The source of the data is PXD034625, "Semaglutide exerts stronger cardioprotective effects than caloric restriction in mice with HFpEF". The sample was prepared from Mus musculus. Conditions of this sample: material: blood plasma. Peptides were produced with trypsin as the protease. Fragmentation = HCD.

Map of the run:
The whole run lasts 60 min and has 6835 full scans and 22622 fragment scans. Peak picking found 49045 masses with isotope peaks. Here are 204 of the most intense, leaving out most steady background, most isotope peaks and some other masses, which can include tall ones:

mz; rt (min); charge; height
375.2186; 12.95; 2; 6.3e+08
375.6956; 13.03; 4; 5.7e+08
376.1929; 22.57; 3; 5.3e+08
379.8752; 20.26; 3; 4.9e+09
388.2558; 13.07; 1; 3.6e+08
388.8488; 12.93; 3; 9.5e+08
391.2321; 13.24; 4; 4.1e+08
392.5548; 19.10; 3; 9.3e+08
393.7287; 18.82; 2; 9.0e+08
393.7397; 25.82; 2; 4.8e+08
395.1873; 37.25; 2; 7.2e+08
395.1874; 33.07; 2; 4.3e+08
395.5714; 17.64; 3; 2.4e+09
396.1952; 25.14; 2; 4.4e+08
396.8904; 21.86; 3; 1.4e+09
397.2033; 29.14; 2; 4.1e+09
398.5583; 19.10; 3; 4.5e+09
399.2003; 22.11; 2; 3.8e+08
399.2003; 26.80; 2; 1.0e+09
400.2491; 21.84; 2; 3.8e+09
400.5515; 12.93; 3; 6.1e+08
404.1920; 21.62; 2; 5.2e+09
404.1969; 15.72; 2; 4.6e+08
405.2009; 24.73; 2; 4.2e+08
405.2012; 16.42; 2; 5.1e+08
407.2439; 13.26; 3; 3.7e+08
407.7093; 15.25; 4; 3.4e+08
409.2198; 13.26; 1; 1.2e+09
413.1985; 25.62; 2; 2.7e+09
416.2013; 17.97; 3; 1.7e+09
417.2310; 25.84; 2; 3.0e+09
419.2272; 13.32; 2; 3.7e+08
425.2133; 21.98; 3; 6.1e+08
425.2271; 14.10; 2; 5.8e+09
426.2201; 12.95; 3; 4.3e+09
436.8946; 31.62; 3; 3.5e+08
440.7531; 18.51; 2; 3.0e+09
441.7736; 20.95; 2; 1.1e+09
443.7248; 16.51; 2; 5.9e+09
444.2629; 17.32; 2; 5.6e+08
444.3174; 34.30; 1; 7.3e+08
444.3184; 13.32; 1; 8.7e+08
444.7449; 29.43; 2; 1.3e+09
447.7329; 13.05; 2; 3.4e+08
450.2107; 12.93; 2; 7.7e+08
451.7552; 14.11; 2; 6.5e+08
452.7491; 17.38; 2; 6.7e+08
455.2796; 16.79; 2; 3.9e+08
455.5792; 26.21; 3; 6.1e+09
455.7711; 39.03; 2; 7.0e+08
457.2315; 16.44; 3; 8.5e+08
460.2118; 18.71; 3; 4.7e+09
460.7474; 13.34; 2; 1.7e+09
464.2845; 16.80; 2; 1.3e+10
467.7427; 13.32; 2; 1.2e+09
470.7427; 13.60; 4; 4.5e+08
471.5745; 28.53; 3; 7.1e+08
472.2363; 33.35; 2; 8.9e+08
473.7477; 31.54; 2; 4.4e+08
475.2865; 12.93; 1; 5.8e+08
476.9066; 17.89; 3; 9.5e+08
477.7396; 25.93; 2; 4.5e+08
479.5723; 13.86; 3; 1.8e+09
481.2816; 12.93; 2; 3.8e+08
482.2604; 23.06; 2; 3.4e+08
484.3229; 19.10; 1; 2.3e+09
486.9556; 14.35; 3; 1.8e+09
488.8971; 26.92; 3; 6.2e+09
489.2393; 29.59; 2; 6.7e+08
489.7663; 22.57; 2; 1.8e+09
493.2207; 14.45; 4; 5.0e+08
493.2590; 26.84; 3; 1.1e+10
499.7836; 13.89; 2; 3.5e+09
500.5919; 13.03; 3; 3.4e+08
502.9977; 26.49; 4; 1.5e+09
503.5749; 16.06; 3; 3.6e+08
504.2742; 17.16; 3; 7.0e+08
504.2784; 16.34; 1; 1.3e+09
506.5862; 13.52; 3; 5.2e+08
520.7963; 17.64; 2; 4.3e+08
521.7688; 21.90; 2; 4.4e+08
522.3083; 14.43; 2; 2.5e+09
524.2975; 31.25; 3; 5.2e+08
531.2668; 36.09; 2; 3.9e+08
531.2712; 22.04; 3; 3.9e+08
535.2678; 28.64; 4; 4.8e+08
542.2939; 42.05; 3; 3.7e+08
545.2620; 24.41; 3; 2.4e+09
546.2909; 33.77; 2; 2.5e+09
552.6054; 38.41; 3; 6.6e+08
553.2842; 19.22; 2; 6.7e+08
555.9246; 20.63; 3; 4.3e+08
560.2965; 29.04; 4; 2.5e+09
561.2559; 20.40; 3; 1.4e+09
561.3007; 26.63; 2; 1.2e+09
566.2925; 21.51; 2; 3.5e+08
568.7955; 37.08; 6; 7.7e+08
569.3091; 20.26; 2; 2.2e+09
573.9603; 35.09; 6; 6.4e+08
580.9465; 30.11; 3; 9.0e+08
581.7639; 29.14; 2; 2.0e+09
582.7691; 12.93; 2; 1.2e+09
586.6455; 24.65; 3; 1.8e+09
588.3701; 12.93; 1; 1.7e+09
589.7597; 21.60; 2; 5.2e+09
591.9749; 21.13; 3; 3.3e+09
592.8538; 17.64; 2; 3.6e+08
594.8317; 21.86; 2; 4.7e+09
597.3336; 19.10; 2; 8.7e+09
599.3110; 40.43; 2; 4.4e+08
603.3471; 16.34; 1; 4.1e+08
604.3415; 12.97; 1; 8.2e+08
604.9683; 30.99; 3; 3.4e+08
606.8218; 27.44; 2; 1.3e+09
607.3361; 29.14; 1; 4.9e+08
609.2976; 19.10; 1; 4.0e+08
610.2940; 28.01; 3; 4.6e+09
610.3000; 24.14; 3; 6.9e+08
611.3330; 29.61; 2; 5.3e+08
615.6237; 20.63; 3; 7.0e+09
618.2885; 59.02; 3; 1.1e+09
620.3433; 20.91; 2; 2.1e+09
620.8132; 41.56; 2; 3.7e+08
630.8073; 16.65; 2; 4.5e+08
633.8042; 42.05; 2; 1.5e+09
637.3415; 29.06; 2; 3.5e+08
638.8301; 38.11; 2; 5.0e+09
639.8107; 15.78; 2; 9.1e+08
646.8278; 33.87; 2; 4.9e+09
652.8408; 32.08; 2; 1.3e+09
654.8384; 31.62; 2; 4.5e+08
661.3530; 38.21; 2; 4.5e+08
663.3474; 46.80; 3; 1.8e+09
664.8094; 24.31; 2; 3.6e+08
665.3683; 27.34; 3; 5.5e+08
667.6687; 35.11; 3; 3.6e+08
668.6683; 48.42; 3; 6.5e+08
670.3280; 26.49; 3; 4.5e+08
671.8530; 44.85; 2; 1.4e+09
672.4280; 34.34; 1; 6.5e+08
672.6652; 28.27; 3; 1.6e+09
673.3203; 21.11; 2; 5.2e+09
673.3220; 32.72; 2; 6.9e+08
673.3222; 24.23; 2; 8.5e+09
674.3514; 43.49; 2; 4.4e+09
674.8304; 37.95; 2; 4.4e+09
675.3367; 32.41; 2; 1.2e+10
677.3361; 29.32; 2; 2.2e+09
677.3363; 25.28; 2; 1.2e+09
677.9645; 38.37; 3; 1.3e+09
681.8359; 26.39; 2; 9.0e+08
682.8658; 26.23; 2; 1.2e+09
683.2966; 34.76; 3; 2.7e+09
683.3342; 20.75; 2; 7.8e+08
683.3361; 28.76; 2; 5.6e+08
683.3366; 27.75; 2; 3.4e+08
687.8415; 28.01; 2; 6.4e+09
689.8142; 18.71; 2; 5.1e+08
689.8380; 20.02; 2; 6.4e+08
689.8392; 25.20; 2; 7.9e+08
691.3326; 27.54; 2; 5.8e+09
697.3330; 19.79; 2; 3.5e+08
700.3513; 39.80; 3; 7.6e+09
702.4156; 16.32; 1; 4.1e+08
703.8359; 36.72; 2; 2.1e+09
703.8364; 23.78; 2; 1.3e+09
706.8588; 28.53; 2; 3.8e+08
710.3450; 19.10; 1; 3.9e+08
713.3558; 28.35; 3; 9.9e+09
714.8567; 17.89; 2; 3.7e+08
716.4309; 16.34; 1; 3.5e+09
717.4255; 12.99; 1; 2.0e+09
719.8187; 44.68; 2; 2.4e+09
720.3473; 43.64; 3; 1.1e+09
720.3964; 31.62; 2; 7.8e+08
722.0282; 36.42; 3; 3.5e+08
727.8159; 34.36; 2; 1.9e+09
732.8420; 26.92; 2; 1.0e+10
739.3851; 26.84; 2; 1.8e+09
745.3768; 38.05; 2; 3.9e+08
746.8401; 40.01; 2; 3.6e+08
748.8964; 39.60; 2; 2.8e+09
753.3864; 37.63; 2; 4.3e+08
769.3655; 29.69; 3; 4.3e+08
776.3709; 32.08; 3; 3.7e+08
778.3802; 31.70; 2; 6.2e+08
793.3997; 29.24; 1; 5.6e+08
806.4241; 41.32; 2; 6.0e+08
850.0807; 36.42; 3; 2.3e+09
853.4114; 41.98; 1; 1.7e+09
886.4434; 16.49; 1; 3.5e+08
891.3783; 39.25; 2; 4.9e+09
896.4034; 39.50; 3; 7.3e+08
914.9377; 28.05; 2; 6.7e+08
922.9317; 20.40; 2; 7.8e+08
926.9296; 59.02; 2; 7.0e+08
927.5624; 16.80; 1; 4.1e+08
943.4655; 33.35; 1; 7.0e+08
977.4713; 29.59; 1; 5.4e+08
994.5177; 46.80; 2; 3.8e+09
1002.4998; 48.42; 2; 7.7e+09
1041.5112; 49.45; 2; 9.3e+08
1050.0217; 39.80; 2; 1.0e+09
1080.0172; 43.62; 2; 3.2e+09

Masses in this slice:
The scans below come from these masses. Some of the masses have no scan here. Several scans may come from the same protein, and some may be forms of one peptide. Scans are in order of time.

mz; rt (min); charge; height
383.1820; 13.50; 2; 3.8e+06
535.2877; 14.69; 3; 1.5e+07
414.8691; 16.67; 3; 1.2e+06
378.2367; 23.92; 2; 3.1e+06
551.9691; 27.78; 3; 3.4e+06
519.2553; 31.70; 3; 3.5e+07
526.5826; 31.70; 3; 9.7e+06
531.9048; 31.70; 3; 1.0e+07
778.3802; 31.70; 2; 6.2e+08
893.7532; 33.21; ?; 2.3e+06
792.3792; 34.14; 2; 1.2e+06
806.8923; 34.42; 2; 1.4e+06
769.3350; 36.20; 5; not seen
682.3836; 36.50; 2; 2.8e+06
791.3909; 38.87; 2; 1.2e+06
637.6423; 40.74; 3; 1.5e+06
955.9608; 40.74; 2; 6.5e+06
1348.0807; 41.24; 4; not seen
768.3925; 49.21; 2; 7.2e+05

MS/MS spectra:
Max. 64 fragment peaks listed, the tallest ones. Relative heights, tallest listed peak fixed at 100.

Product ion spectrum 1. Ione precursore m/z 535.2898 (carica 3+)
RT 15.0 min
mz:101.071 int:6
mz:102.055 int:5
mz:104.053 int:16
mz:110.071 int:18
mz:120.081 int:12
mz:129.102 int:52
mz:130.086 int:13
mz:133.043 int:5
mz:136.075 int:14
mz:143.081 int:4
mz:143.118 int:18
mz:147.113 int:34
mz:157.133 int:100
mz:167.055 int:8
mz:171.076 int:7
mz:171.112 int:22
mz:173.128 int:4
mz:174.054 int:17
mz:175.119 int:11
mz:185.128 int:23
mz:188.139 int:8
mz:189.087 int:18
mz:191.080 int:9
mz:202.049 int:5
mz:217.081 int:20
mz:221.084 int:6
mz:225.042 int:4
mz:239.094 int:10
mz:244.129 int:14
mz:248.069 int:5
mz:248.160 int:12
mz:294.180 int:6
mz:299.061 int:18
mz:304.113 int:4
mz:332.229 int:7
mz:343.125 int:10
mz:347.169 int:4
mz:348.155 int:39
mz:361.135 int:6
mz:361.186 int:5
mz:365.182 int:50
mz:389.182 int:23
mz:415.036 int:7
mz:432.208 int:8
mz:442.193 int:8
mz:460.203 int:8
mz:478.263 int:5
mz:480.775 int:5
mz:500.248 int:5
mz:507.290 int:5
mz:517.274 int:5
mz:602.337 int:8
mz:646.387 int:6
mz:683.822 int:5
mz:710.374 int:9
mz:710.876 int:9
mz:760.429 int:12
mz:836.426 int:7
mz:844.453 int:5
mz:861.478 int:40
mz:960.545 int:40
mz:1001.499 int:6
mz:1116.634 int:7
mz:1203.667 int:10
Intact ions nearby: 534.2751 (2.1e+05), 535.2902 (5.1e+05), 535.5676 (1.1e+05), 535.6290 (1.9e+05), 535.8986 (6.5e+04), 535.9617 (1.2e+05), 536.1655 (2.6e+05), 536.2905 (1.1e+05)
Rank 1: AISESGVVTNTNVGKK
Estimated probability: 75%
Assigned peaks: Imm-E at 102.055, y1-18 at 129.102, y1-17 at 130.086, y1 at 147.113, a2 at 157.133, b2 at 185.128, int. SGV at 244.129, int. SES at 304.113, y3 at 332.229, int. SESG at 361.135, y9^2 at 480.775, y12^2 at 602.337, y6 at 646.387, y14^2 at 710.374, y14^2 iso1 at 710.876, y7 at 760.429, y8 at 861.478, y9 at 960.545, y11 at 1116.634, y12 at 1203.667

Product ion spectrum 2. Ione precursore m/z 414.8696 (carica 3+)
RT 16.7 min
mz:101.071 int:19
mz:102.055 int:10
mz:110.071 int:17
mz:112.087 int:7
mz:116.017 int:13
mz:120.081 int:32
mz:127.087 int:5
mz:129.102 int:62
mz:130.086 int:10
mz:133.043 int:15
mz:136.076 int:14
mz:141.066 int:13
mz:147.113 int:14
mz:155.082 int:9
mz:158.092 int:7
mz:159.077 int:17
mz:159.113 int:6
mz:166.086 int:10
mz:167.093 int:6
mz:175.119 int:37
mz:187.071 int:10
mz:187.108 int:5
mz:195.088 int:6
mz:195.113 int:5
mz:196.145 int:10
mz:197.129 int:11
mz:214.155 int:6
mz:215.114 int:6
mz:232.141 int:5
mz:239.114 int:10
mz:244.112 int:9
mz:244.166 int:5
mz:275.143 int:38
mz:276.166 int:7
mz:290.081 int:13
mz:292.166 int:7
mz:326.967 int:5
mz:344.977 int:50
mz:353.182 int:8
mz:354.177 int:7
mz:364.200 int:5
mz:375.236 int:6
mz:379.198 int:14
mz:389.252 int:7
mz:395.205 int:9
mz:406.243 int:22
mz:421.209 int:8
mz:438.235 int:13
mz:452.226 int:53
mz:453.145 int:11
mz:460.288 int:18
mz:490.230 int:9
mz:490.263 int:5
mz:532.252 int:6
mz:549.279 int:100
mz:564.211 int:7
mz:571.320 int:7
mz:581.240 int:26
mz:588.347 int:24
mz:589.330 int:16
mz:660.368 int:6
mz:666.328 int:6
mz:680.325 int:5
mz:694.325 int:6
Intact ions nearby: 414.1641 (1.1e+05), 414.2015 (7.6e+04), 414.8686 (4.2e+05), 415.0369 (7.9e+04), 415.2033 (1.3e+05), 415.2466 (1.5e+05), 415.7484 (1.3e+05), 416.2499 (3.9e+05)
Rank 1: KYEC[Carbamidomethyl]LPGYGR
Estimated probability: 99%
From: C4b-binding protein (C4bpa, P08607)
Assigned peaks: Imm-E at 102.055, Imm-R-17 at 112.087, Imm-C(cam) at 133.043, Imm-Y at 136.076, y1-17 at 158.092, y1 at 175.119, y2-17 at 215.114, y2 at 232.141, y5^2 at 275.143, b2 at 292.166, y3 at 395.205, b3 at 421.209, y4 at 452.226, int. YEC[Carbamidomethyl] at 453.145, y5-17 at 532.252, y5 at 549.279, b4-17 at 564.211, b4 at 581.240, a5 at 666.328, b5 at 694.325

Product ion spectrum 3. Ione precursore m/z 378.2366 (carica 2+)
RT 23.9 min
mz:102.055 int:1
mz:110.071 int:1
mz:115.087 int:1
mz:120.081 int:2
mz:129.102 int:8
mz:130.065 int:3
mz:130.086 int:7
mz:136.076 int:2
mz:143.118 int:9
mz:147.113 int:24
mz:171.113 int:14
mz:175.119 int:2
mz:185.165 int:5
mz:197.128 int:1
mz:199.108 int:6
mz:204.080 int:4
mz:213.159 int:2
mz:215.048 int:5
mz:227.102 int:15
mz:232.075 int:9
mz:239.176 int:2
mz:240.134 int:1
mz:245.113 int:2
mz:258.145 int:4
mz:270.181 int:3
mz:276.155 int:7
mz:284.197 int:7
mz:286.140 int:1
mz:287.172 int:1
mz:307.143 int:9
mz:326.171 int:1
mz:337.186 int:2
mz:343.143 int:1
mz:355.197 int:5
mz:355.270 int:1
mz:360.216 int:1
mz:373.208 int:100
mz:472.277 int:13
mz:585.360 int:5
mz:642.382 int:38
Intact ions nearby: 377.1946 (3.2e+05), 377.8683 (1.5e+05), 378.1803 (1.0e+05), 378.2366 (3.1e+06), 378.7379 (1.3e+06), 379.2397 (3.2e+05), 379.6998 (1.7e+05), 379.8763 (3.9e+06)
Rank 1: LGLVPEK
Estimated probability: 50%
Other contenders: LGIVPEK 50%
These differ only by I and L, which have the same mass.
From: N-acetyllactosaminide beta-1,3-N-acetylglucosaminyltransferase 2 (B3GNT2, Q9Z222)
Assigned peaks, taking the likeliest candidate: Imm-E at 102.055, y1-18 at 129.102, y1-17 at 130.086, a2 at 143.118, y1 at 147.113, b2 at 171.113, int. LV-28 at 185.165, int. VP at 197.128, int. PE-28 at 199.108, int. LV at 213.159, int. PE at 227.102, y2-18 at 258.145, int. GLV at 270.181, y2 at 276.155, b3 at 284.197, int. VPE at 326.171, y3-18 at 355.197, y3 at 373.208, y4 at 472.277, y5 at 585.360, y6 at 642.382

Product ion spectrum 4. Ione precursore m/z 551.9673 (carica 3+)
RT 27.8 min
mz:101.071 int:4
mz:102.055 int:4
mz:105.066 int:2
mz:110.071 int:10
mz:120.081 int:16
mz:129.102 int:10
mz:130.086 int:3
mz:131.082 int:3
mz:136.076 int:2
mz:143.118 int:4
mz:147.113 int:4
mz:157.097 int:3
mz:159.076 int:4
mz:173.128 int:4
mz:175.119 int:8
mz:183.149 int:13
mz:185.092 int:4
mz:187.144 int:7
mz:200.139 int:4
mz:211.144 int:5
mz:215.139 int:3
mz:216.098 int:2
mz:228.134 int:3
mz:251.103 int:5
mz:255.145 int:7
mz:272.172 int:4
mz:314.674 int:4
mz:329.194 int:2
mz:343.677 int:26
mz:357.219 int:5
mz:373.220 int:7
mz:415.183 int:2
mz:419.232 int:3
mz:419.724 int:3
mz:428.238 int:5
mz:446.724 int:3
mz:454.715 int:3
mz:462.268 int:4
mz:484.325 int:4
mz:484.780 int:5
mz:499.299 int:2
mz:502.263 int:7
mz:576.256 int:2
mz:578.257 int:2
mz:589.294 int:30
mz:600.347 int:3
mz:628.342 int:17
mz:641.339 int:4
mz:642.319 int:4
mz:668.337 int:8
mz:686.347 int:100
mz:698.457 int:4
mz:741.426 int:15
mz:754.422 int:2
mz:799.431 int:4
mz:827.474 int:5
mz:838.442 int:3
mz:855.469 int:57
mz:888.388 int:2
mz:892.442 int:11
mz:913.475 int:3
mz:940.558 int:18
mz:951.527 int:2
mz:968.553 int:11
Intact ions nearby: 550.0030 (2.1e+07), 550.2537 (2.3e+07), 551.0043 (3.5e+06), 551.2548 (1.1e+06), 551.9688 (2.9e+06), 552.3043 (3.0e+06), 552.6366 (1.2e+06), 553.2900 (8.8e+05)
Rank 1: TLRQELNLPSETPR
Estimated probability: 99%
From: Chitotriosidase-1 (Chit1, Q9D7Q1)
Assigned peaks: Imm-Q at 101.071, Imm-E at 102.055, int. PS-28 at 157.097, y1 at 175.119, int. LP-28 at 183.149, int. PS at 185.092, a2 at 187.144, int. LN-28 at 200.139, int. LP at 211.144, b2 at 215.139, int. LN at 228.134, y2-17 at 255.145, y2 at 272.172, b5^2 at 314.674, y6^2 at 343.677, y3 at 373.220, int. PSET at 415.183, b7-18^2 at 419.232, b7-17^2 at 419.724, b7^2 at 428.238, b8^2 at 484.780, b4 at 499.299, y4 at 502.263, y5 at 589.294, a5 at 600.347, b5 at 628.342, b11^2 at 641.339, y6-18 at 668.337, y6 at 686.347, b6 at 741.426, y7 at 799.431, a7 at 827.474, b7-17 at 838.442, b7 at 855.469, y8 at 913.475, a8 at 940.558, b8-17 at 951.527, b8 at 968.553

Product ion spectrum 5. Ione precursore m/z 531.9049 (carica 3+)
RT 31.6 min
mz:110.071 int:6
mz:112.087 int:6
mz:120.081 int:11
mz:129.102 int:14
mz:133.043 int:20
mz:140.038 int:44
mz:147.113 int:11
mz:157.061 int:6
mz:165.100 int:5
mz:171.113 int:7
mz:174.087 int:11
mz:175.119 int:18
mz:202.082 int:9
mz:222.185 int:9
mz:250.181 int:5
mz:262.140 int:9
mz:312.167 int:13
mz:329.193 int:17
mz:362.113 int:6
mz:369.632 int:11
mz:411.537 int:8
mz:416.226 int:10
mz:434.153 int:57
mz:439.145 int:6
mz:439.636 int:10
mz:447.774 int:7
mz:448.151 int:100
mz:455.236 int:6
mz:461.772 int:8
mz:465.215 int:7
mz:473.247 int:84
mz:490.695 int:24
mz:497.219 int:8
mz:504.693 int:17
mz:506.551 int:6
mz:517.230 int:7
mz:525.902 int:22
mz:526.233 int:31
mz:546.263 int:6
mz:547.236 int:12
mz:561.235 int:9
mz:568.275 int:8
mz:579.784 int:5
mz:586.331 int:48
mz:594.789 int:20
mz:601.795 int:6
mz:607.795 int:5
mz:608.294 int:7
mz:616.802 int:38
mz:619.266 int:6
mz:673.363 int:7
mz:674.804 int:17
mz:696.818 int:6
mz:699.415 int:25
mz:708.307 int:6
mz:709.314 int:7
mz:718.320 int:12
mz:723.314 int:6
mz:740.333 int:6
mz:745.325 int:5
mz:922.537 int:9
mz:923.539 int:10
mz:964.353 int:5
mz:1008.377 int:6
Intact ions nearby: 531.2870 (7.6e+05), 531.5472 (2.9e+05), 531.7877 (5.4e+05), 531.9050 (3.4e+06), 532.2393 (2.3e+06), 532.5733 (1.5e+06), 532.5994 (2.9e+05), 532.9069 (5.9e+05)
Rank 1: NSC[Carbamidomethyl]PPTAELLGSPGR and a calcium ion in place of two protons (+37.947 Da), position not fixed by the fragments
Estimated probability: 90%
From: Glutathione peroxidase 3 (Gpx3, P46412)
Assigned peaks: Imm-R-17 at 112.087, Imm-C(cam) at 133.043, y3^2 at 165.100, a2 at 174.087, y1 at 175.119, b2 at 202.082, y3-17 at 312.167, y3 at 329.193, b3 at 362.113, y12^3 at 411.537, y4 at 416.226, y5-18 at 455.236, y5 at 473.247, parent-18^3 at 525.902, parent-17^3 at 526.233, y11^2 at 568.275, y6 at 586.331, y12-18^2 at 607.795, y12-17^2 at 608.294, y12^2 at 616.802, y13^2 at 696.818, y7 at 699.415, y14^2 at 740.333, b9 at 1008.377

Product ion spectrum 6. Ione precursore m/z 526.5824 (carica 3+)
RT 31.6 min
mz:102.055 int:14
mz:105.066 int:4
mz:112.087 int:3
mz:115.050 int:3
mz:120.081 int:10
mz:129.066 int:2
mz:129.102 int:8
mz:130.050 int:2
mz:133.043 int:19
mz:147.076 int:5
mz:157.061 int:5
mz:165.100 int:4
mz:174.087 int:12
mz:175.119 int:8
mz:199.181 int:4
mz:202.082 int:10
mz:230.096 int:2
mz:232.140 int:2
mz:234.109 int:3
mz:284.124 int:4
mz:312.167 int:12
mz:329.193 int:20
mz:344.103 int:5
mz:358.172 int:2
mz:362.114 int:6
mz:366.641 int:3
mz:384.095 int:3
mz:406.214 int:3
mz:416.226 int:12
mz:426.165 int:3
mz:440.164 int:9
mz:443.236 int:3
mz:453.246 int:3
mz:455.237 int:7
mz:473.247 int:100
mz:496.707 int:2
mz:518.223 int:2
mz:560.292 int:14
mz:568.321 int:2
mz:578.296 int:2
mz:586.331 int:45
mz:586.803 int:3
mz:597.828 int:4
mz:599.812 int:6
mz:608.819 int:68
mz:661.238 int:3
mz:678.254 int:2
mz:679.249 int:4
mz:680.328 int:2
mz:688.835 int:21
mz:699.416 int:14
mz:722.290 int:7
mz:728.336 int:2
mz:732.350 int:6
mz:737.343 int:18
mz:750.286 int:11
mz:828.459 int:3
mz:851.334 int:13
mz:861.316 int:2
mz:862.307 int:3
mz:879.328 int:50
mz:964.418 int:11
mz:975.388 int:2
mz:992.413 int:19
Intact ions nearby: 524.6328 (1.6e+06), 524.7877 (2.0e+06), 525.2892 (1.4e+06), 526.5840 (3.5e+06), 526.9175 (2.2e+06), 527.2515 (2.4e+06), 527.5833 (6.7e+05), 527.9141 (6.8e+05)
Rank 1: no reliable match

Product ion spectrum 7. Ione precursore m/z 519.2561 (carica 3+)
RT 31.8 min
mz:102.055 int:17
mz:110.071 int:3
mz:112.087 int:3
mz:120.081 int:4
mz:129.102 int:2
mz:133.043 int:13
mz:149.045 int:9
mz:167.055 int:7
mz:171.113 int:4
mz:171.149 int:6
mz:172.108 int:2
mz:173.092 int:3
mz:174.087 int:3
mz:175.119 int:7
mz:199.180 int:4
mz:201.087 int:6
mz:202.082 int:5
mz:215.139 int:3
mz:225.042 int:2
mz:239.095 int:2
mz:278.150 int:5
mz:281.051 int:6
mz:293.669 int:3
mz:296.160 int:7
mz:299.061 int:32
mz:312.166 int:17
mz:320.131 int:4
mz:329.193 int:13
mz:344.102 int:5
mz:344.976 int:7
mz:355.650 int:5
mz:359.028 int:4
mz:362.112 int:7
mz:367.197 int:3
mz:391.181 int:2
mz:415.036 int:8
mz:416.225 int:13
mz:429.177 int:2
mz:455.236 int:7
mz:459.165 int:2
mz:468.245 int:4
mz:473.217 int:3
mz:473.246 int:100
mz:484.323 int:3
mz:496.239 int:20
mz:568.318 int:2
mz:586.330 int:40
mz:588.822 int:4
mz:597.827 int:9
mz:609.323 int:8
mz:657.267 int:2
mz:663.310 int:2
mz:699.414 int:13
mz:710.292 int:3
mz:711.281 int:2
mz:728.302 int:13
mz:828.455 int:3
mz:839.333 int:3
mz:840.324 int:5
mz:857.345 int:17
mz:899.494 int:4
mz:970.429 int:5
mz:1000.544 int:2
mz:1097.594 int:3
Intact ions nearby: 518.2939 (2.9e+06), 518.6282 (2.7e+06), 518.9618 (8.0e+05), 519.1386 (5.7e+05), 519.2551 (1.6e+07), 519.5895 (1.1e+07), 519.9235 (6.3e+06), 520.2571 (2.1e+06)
Against scan 5, this peptide measures about 37.95 Da lighter. The peaks in common include scan 5's b2, b3, y1, y3, y4, y5, y6 and y7. Moved by the same mass, divided by the ion's charge: scan 5's b9 to 970.429, y12^2 to 597.827.
Rank 1: NSC[Carbamidomethyl]PPTAELLGSPGR
Estimated probability: 99%
From: Glutathione peroxidase 3 (Gpx3, P46412)
Assigned peaks: Imm-E at 102.055, Imm-R-17 at 112.087, Imm-C(cam) at 133.043, int. LG at 171.113, int. TA at 173.092, a2 at 174.087, y1 at 175.119, int. AE at 201.087, b2 at 202.082, int. PPT-18 at 278.150, y6^2 at 293.669, int. PPT at 296.160, y3-17 at 312.166, y3 at 329.193, b3-18 at 344.102, b3 at 362.112, int. PPTA at 367.197, y4 at 416.225, y5-18 at 455.236, b4 at 459.165, y5 at 473.246, int. PPTAE at 496.239, y6-18 at 568.318, y6 at 586.330, y12-18^2 at 588.822, y12^2 at 597.827, int. PPTAEL at 609.323, b6 at 657.267, y7 at 699.414, b7-18 at 710.292, b7-17 at 711.281, b7 at 728.302, y8 at 828.455, b8-18 at 839.333, b8-17 at 840.324, b8 at 857.345, y9 at 899.494, b9 at 970.429, y10 at 1000.544, y11 at 1097.594

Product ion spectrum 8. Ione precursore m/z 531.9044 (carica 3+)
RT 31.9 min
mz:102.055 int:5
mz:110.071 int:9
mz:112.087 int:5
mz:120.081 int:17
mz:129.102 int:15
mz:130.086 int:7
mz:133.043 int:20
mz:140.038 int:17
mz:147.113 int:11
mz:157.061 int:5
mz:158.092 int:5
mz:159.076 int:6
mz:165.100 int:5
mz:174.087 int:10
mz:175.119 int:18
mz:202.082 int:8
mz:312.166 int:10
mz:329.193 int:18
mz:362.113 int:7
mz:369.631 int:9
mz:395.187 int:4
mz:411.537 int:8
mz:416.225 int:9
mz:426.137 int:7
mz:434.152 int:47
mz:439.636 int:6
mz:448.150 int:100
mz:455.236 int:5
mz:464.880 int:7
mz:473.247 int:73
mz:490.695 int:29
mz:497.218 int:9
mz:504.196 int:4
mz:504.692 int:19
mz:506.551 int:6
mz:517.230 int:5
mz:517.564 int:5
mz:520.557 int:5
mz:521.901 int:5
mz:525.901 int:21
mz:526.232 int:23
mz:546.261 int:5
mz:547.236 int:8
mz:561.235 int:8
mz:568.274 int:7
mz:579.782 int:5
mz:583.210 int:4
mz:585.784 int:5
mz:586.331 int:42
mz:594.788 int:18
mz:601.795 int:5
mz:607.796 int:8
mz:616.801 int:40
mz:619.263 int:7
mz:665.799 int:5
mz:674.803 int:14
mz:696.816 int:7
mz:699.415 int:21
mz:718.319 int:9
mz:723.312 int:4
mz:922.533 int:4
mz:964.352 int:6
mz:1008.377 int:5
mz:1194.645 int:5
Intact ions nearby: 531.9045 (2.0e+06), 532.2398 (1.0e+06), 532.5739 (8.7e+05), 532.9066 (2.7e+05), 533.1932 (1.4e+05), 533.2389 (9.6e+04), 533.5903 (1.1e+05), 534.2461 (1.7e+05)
The same precursor as scan 5 and at about the same time. Recurring here: that scan's y4, y5, y6, y7, y11^2, y12^2, y12^3 and y13^2.
Rank 1: NSC[Carbamidomethyl]PPTAELLGSPGR with a calcium ion in place of two protons (+37.947 Da); the site is not settled
Estimated probability: 90%
From: Glutathione peroxidase 3 (Gpx3, P46412)
Assigned peaks: Imm-R-17 at 112.087, Imm-C(cam) at 133.043, y1-17 at 158.092, y3^2 at 165.100, a2 at 174.087, y1 at 175.119, b2 at 202.082, y3-17 at 312.166, y3 at 329.193, b3 at 362.113, y12^3 at 411.537, y4 at 416.225, y5-18 at 455.236, y13^3 at 464.880, y5 at 473.247, parent-18^3 at 525.901, parent-17^3 at 526.232, y11^2 at 568.274, y6 at 586.331, y12-18^2 at 607.796, y12^2 at 616.801, y13^2 at 696.816, y7 at 699.415, b9 at 1008.377

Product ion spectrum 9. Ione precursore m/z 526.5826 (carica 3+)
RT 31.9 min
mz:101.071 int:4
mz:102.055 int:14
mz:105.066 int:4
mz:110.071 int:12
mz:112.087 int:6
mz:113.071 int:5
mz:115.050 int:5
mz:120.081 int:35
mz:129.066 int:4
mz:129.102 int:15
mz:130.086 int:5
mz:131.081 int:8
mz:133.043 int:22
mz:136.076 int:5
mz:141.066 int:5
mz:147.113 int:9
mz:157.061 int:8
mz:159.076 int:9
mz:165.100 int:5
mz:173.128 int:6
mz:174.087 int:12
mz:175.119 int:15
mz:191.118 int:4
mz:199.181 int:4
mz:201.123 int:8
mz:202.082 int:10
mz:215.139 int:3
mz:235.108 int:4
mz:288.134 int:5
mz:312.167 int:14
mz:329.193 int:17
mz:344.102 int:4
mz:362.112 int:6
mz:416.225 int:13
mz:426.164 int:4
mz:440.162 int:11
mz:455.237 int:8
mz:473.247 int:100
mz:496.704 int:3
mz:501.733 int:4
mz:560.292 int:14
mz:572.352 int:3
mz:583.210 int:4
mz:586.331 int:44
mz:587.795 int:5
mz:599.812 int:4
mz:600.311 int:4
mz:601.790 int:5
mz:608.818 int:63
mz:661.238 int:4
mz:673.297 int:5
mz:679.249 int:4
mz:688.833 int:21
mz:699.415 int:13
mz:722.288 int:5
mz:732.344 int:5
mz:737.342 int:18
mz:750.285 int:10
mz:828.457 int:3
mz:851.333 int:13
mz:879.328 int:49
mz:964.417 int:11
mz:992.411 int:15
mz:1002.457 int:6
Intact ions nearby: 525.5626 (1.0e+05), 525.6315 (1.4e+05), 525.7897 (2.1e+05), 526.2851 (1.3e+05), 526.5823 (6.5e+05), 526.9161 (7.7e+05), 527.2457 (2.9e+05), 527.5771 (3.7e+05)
Rank 1: no reliable match

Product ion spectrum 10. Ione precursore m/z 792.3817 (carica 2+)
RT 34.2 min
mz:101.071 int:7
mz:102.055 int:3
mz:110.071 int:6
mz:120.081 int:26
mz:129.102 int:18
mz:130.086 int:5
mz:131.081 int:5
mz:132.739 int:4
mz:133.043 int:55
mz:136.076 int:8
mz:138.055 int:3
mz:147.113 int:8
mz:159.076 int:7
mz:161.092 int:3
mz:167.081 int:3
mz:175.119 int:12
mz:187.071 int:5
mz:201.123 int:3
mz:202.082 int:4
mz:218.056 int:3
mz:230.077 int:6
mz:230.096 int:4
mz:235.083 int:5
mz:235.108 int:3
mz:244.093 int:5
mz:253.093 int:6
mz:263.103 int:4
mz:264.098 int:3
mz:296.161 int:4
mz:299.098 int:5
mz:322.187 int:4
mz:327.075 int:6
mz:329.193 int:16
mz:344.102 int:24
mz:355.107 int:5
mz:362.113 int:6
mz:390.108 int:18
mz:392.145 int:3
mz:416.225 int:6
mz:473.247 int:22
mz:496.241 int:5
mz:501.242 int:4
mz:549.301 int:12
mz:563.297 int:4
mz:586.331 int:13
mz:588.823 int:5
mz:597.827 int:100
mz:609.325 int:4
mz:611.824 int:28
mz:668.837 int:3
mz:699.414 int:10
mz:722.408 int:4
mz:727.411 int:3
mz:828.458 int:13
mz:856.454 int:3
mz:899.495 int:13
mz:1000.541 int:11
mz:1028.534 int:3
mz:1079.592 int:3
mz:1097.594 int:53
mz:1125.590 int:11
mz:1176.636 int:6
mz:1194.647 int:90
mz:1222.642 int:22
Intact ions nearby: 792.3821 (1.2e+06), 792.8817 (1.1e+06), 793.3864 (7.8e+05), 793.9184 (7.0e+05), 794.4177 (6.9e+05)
Compared with scan 7, the neutral mass is about 28.00 Da heavier. Recurring here: that scan's y5, y6, y7, y8, y9, y10, y11 and y12^2. Shifted by that mass: that scan's b2 to 230.077, b3 to 390.108.
Rank 1: [Formyl]-NSC[Carbamidomethyl]PPTAELLGSPGR
Estimated probability: 65%
Other contenders: NS[Formyl]C[Carbamidomethyl]PPTAELLGSPGR 25%
Too few site-determining ions to place the modification firmly.
From: Glutathione peroxidase 3 (Gpx3, P46412)
Assigned peaks, taking the likeliest candidate: Imm-E at 102.055, Imm-C(cam) at 133.043, y1 at 175.119, a2 at 202.082, b2 at 230.077, int. PPT at 296.161, y3 at 329.193, a3 at 362.113, b3 at 390.108, y4 at 416.225, y5 at 473.247, int. PPTAE at 496.241, y11^2 at 549.301, y6 at 586.331, y12-18^2 at 588.823, y12^2 at 597.827, int. PPTAEL at 609.325, y13-18^2 at 668.837, y7 at 699.414, y8 at 828.458, y9 at 899.495, y10 at 1000.541, y11-18 at 1079.592, y11 at 1097.594, y12-18 at 1176.636, y12 at 1194.647

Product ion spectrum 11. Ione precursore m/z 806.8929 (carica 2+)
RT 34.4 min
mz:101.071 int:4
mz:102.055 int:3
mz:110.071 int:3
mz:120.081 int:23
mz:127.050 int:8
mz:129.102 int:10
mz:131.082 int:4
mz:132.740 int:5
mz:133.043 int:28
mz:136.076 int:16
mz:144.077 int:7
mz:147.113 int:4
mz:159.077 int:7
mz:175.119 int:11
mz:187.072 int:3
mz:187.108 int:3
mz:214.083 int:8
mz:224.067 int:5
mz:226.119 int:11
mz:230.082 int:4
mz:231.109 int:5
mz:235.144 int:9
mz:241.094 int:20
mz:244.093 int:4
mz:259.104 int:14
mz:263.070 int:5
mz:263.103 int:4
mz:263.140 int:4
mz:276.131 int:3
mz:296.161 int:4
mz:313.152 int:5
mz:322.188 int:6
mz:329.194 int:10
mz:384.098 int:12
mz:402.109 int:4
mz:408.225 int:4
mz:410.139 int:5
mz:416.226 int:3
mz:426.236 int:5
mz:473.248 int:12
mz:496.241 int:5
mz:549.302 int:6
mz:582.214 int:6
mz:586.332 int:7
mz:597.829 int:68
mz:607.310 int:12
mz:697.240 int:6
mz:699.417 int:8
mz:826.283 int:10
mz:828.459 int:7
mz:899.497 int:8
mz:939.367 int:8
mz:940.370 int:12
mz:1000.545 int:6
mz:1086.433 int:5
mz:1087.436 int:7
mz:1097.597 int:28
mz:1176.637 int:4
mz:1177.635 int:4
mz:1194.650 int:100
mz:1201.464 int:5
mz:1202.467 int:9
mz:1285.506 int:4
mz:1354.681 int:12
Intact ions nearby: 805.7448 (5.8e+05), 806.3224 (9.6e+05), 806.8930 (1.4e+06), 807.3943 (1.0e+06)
Relative to scan 7, this peptide measures about 57.02 Da heavier. The peaks in common include scan 7's y5, y6, y7, y8, y9, y10, y11 and y12^2. Shifted by that mass: that scan's b2 to 259.104.
Rank 1: [Carbamidomethyl]-NSC[Carbamidomethyl]PPTAELLGSPGR
Estimated probability: 65%
From: Glutathione peroxidase 3 (Gpx3, P46412), if the peptide is right
Assigned peaks: Imm-E at 102.055, Imm-C(cam) at 133.043, a1 at 144.077, y1 at 175.119, a2 at 231.109, b2-18 at 241.094, b2 at 259.104, int. PPT at 296.161, y3 at 329.194, b3-17 at 402.109, y4 at 416.226, y5 at 473.248, int. PPTAE at 496.241, y11^2 at 549.302, y6 at 586.332, y12^2 at 597.829, y7 at 699.417, y8 at 828.459, y9 at 899.497, y10 at 1000.545, y11 at 1097.597, y12-18 at 1176.637, y12-18 iso1 at 1177.635, y12 at 1194.650, y13 at 1354.681

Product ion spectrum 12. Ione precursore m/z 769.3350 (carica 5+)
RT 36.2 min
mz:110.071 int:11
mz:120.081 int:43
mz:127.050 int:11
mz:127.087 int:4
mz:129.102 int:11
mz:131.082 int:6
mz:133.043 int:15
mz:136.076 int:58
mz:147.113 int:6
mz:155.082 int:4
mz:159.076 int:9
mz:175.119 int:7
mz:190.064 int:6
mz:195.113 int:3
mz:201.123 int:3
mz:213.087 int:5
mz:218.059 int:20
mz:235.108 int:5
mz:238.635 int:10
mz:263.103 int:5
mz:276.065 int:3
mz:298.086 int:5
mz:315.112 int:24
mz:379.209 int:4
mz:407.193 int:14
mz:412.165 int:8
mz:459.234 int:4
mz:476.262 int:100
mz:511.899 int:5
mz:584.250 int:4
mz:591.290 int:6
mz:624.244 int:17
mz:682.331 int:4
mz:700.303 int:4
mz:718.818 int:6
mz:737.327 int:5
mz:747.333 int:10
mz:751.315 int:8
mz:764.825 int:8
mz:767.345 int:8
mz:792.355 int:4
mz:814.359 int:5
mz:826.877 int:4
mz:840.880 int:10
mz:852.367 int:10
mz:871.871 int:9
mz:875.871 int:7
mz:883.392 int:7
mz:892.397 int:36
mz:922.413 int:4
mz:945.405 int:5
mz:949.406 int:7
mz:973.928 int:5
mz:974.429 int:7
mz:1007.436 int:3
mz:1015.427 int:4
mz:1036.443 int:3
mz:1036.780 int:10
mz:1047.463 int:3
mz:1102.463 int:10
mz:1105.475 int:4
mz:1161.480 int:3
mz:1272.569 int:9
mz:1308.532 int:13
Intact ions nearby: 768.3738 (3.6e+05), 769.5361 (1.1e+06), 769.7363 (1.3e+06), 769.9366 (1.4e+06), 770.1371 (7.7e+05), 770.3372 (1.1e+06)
Rank 1: C[Carbamidomethyl]GPPPDISNGKHSGTEDFYPYNHGISYTC[Carbamidomethyl]DPGFR
Estimated probability: 99%
From: C4b-binding protein (C4bpa, P08607)
Assigned peaks: Imm-H at 110.071, Imm-F at 120.081, int. GP-28 at 127.087, int. GT-28 at 131.082, a1 at 133.043, Imm-Y at 136.076, int. GP at 155.082, int. GT at 159.076, y1 at 175.119, a2 at 190.064, int. PP at 195.113, int. IS at 201.123, int. PD at 213.087, b2 at 218.059, int. DF-28 at 235.108, y4^2 at 238.635, int. DF at 263.103, int. C[Carbamidomethyl]D at 276.065, b3 at 315.112, y3 at 379.209, int. PPPD at 407.193, b4 at 412.165, y4-17 at 459.234, y4 at 476.262, y5 at 591.290, b6 at 624.244, int. PYNHGI at 682.331, b7 at 737.327, y6 at 751.315, y7 at 852.367, y15-18^2 at 883.392, y15^2 at 892.397, y16^2 at 973.928, y16^2 iso1 at 974.429, y8 at 1015.427, y17^2 at 1047.463, y9 at 1102.463, y11 at 1272.569

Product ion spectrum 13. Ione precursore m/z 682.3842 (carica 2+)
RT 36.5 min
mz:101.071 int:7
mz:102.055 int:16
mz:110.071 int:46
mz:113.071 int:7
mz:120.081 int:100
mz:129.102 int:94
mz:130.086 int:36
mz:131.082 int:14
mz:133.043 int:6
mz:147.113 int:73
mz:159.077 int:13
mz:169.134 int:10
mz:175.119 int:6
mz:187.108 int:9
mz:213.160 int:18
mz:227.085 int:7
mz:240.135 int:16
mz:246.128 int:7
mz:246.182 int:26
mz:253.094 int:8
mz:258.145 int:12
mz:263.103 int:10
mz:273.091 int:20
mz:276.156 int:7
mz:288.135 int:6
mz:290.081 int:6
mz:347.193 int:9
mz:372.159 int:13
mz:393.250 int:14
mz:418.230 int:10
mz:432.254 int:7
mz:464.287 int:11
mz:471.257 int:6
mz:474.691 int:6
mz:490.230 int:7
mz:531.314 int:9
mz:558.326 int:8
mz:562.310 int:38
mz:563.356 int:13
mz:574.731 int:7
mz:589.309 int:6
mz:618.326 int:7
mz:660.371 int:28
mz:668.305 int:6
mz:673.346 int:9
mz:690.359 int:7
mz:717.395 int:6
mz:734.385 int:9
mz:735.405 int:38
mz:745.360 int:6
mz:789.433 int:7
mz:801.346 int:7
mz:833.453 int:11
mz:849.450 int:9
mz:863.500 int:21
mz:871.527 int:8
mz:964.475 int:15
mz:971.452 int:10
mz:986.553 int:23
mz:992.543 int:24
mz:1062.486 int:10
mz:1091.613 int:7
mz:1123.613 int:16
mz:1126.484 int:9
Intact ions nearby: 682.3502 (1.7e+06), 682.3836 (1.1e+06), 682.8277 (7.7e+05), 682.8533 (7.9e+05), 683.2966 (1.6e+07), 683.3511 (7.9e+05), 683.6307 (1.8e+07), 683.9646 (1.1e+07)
Rank 1: [Delta:H(2)C(2)]-TLHDQLVLAAEK
Estimated probability: 65%
From: Angiotensinogen (Agt, P11859), if the peptide is right
Assigned peaks: Imm-Q at 101.071, Imm-E at 102.055, Imm-H at 110.071, y1-18 at 129.102, y1-17 at 130.086, y1 at 147.113, a2 at 213.160, y2-18 at 258.145, y2 at 276.156, y3 at 347.193, y4 at 418.230, y5 at 531.314, y10^2 at 562.310, b6 at 734.385, b7 at 833.453, y8 at 871.527, y9 at 986.553, y10 at 1123.613

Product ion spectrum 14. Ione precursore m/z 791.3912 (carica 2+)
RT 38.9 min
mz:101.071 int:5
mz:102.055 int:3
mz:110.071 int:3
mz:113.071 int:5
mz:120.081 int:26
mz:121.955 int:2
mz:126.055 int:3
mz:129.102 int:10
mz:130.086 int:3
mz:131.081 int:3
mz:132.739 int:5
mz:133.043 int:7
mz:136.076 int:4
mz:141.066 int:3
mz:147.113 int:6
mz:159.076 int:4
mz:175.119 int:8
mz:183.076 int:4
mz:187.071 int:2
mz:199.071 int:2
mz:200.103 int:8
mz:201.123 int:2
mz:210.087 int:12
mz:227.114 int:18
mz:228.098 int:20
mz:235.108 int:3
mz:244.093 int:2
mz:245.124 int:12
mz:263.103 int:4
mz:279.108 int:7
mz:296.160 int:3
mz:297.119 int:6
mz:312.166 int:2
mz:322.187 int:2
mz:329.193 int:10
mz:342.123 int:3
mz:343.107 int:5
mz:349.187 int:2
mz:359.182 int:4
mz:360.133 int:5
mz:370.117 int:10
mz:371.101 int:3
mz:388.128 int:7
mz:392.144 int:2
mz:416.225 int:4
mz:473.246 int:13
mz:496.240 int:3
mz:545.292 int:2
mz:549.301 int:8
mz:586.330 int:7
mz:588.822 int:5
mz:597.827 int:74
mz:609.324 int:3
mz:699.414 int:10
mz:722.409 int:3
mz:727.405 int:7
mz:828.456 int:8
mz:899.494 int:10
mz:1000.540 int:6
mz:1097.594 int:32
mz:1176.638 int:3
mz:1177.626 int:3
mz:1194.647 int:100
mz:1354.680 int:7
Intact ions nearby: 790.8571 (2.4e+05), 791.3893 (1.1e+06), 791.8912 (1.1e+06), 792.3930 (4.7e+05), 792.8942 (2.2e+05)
Relative to scan 7, this peptide measures about 26.02 Da heavier. Recurring here: scan 7's y5, y6, y7, y8, y9, y10, y11 and y12^2. Shifted by that mass: scan 7's b2 to 228.098, b3 to 388.128.
Rank 1: [Delta:H(2)C(2)]-NSC[Carbamidomethyl]PPTAELLGSPGR
Estimated probability: 85%
From: Glutathione peroxidase 3 (Gpx3, P46412)
Assigned peaks: Imm-E at 102.055, a1 at 113.071, Imm-C(cam) at 133.043, b1 at 141.066, y1 at 175.119, a2 at 200.103, b2-18 at 210.087, b2 at 228.098, int. PPT at 296.160, y3-17 at 312.166, y3 at 329.193, a3 at 360.133, b3-18 at 370.117, b3-17 at 371.101, b3 at 388.128, y4 at 416.225, y5 at 473.246, int. PPTAE at 496.240, y11^2 at 549.301, y6 at 586.330, y12-18^2 at 588.822, y12^2 at 597.827, int. PPTAEL at 609.324, y7 at 699.414, y8 at 828.456, y9 at 899.494, y10 at 1000.540, y11 at 1097.594, y12-18 at 1176.638, y12-17 at 1177.626, y12 at 1194.647, y13 at 1354.680

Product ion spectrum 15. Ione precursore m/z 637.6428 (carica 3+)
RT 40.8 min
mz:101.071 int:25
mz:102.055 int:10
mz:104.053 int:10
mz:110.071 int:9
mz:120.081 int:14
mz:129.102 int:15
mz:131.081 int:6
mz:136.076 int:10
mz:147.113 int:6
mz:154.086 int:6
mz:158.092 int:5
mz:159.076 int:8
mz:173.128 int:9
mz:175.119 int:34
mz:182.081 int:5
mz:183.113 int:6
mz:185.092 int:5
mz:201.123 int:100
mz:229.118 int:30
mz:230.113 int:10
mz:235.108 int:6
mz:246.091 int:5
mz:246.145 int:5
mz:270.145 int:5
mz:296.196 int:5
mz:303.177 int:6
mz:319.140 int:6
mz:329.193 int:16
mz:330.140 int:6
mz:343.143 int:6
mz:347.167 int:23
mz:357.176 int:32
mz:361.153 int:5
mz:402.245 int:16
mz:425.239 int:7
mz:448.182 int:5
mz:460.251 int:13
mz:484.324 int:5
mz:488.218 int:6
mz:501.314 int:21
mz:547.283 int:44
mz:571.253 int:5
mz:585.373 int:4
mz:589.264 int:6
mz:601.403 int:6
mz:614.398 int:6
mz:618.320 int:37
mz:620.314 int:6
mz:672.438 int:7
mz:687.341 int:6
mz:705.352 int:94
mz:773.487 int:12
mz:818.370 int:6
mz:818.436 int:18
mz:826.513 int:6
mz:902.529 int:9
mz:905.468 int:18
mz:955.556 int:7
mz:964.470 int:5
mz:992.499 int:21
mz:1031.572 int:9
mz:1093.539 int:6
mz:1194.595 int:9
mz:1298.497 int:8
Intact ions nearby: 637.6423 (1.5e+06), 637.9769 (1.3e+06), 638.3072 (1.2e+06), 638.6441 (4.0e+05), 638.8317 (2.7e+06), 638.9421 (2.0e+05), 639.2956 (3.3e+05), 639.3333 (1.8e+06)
Rank 1: DIQMTQTTSSLSASLGDR
Estimated probability: 99%
From: Ig-like domain-containing protein (I6L991)
Assigned peaks: Imm-Q at 101.071, Imm-M at 104.053, int. SA-28 at 131.081, y1-17 at 158.092, int. SA at 159.076, y1 at 175.119, a2 at 201.123, b2 at 229.118, int. TQ at 230.113, y3-17 at 330.140, int. QMT-18 at 343.143, y3 at 347.167, b3 at 357.176, int. QMT at 361.153, y4 at 460.251, b4 at 488.218, y5 at 547.283, b5-18 at 571.253, b5 at 589.264, y6 at 618.320, y7-18 at 687.341, y7 at 705.352, b7 at 818.370, y8 at 818.436, y9 at 905.468, y10 at 992.499, y11 at 1093.539, y12 at 1194.595

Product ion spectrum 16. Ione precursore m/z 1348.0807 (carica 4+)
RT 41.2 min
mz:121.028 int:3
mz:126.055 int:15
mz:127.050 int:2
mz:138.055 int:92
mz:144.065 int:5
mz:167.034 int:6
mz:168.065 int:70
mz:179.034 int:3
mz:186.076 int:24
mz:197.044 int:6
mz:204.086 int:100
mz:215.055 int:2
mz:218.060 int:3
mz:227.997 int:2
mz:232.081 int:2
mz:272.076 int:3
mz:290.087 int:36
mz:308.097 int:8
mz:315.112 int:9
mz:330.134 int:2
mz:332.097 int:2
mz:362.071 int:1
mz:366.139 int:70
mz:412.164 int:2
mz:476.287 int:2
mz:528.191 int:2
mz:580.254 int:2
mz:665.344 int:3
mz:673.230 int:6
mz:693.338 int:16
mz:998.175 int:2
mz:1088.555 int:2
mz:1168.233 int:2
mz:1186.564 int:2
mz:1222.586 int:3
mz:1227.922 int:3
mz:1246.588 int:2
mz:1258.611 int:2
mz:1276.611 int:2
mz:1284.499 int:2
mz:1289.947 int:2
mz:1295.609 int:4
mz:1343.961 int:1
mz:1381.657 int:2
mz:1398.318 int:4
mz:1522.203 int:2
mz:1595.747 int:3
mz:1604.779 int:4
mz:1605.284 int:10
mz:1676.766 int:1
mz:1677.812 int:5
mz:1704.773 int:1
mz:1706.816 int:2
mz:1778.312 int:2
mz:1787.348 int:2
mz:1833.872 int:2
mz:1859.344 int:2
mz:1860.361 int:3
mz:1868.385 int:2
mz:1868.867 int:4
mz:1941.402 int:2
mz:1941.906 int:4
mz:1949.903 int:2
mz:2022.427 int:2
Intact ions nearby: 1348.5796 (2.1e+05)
Rank 1: C[Carbamidomethyl]GPPPAIPNALPASDVN[Glycan:HexNAc4Hex5Fuc1NeuGc2]RTDFESHTTLK picked at isotope +1
Estimated probability: 90%
From: C4b-binding protein (C4bpa, P08607)
Assigned peaks: ox HexNAc fragment at 138.055, ox HexNAc fragment at 144.065, ox HexNAc-2H2O at 168.065, ox HexNAc-H2O at 186.076, ox HexNAc at 204.086, b2 at 218.060, ox NeuGc-H2O at 290.087, ox NeuGc at 308.097, b3 at 315.112, ox HexHexNAc at 366.139, b4 at 412.164, int. PPPAI at 476.287, ox Hex2HexNAc at 528.191, b6 at 580.254, a7 at 665.344, b7 at 693.338, b11 at 1088.555, Y2+Fuc^3 at 1186.564, Y1^2 at 1604.779, Y1^2 iso1 at 1605.284, Y1+Fuc^2 at 1677.812, Y3^2 at 1787.348, Y4^2 at 1868.385

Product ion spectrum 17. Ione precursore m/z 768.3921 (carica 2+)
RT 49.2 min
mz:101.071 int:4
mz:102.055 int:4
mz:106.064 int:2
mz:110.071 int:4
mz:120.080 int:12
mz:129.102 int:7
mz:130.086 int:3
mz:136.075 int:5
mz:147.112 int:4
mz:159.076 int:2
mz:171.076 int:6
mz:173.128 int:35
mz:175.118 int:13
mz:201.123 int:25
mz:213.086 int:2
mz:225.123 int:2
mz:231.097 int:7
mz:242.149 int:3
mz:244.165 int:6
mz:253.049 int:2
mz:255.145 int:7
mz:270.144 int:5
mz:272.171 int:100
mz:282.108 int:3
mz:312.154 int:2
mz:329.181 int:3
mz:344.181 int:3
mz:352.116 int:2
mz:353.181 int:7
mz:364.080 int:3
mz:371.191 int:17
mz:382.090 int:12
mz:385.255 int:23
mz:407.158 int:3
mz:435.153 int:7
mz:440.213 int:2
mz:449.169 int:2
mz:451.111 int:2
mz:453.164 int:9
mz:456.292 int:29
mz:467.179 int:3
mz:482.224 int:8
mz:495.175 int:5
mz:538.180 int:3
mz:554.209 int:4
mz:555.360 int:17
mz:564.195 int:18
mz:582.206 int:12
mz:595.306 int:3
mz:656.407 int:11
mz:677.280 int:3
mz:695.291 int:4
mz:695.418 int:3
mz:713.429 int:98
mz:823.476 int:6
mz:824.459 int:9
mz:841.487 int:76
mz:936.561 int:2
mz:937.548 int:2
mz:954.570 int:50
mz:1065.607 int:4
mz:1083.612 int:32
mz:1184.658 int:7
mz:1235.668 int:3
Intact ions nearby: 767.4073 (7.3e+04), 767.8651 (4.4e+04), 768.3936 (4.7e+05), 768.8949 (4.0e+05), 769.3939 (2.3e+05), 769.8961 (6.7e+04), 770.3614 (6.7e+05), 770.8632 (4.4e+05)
Rank 1: SLC[Trioxidation]TELQGTVAIPR
Estimated probability: 90%
From: Mannose-binding protein A (Mbl1, P39039)
Assigned peaks: Imm-Q at 101.071, Imm-E at 102.055, int. GT at 159.076, a2 at 173.128, y1 at 175.118, b2 at 201.123, int. TE-18 at 213.086, int. TE at 231.097, int. LQ at 242.149, int. C[Trioxidation]T at 253.049, y2-17 at 255.145, y2 at 272.171, int. GTVA at 329.181, int. TEL at 344.181, b3 at 352.116, int. ELQ-18 at 353.181, int. C[Trioxidation]TE-18 at 364.080, int. ELQ at 371.191, int. C[Trioxidation]TE at 382.090, y3 at 385.255, b4-18 at 435.153, b4 at 453.164, y4 at 456.292, int. LC[Trioxidation]TE at 495.175, a5 at 554.209, y5 at 555.360, b5-18 at 564.195, b5 at 582.206, y6 at 656.407, b6-18 at 677.280, b6 at 695.291, y7-18 at 695.418, y7 at 713.429, y8-18 at 823.476, y8-17 at 824.459, y8 at 841.487, y9-18 at 936.561, y9-17 at 937.548, y9 at 954.570, y10-18 at 1065.607, y10 at 1083.612, y11 at 1184.658

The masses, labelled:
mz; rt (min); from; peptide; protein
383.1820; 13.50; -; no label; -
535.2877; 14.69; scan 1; AISESGVVTNTNVGKK (uncertain); -
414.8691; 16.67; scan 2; KYEC[Carbamidomethyl]LPGYGR; C4bpa
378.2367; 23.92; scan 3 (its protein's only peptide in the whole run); LGLVPEK (I or L uncertain); B3GNT2 (rests on one peptide)
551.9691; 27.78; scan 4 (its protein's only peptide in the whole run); TLRQELNLPSETPR; Chit1 (rests on one peptide)
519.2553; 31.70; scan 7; NSC[Carbamidomethyl]PPTAELLGSPGR; Gpx3
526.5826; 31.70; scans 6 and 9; no label; -
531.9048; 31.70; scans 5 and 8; NSC[Carbamidomethyl]PPTAELLGSPGR + a calcium ion in place of two protons (+37.947 Da) (site open); Gpx3
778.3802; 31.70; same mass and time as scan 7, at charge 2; NSC[Carbamidomethyl]PPTAELLGSPGR; Gpx3
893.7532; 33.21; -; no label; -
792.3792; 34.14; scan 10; [Formyl]-NSC[Carbamidomethyl]PPTAELLGSPGR (site uncertain); Gpx3
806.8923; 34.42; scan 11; [Carbamidomethyl]-NSC[Carbamidomethyl]PPTAELLGSPGR (uncertain); Gpx3, if the peptide is right
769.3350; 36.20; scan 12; C[Carbamidomethyl]GPPPDISNGKHSGTEDFYPYNHGISYTC[Carbamidomethyl]DPGFR; C4bpa
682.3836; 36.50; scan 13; [Delta:H(2)C(2)]-TLHDQLVLAAEK (uncertain); Agt, if the peptide is right
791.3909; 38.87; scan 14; [Delta:H(2)C(2)]-NSC[Carbamidomethyl]PPTAELLGSPGR; Gpx3
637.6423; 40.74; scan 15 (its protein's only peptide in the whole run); DIQMTQTTSSLSASLGDR; Ig-like domain-containing protein (I6L991) (rests on one peptide)
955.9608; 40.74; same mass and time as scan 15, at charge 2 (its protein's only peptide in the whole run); DIQMTQTTSSLSASLGDR; Ig-like domain-containing protein (I6L991) (rests on one peptide)
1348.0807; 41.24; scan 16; C[Carbamidomethyl]GPPPAIPNALPASDVN[Glycan:HexNAc4Hex5Fuc1NeuGc2]RTDFESHTTLK picked at isotope +1; C4bpa
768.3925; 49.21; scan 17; SLC[Trioxidation]TELQGTVAIPR; Mbl1

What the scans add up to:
- Scans 2, 12 and 16: 3 peptides of C4b-binding protein (C4bpa, P08607). These scans cover residues 58-94 and 181-214 of its 469 residues.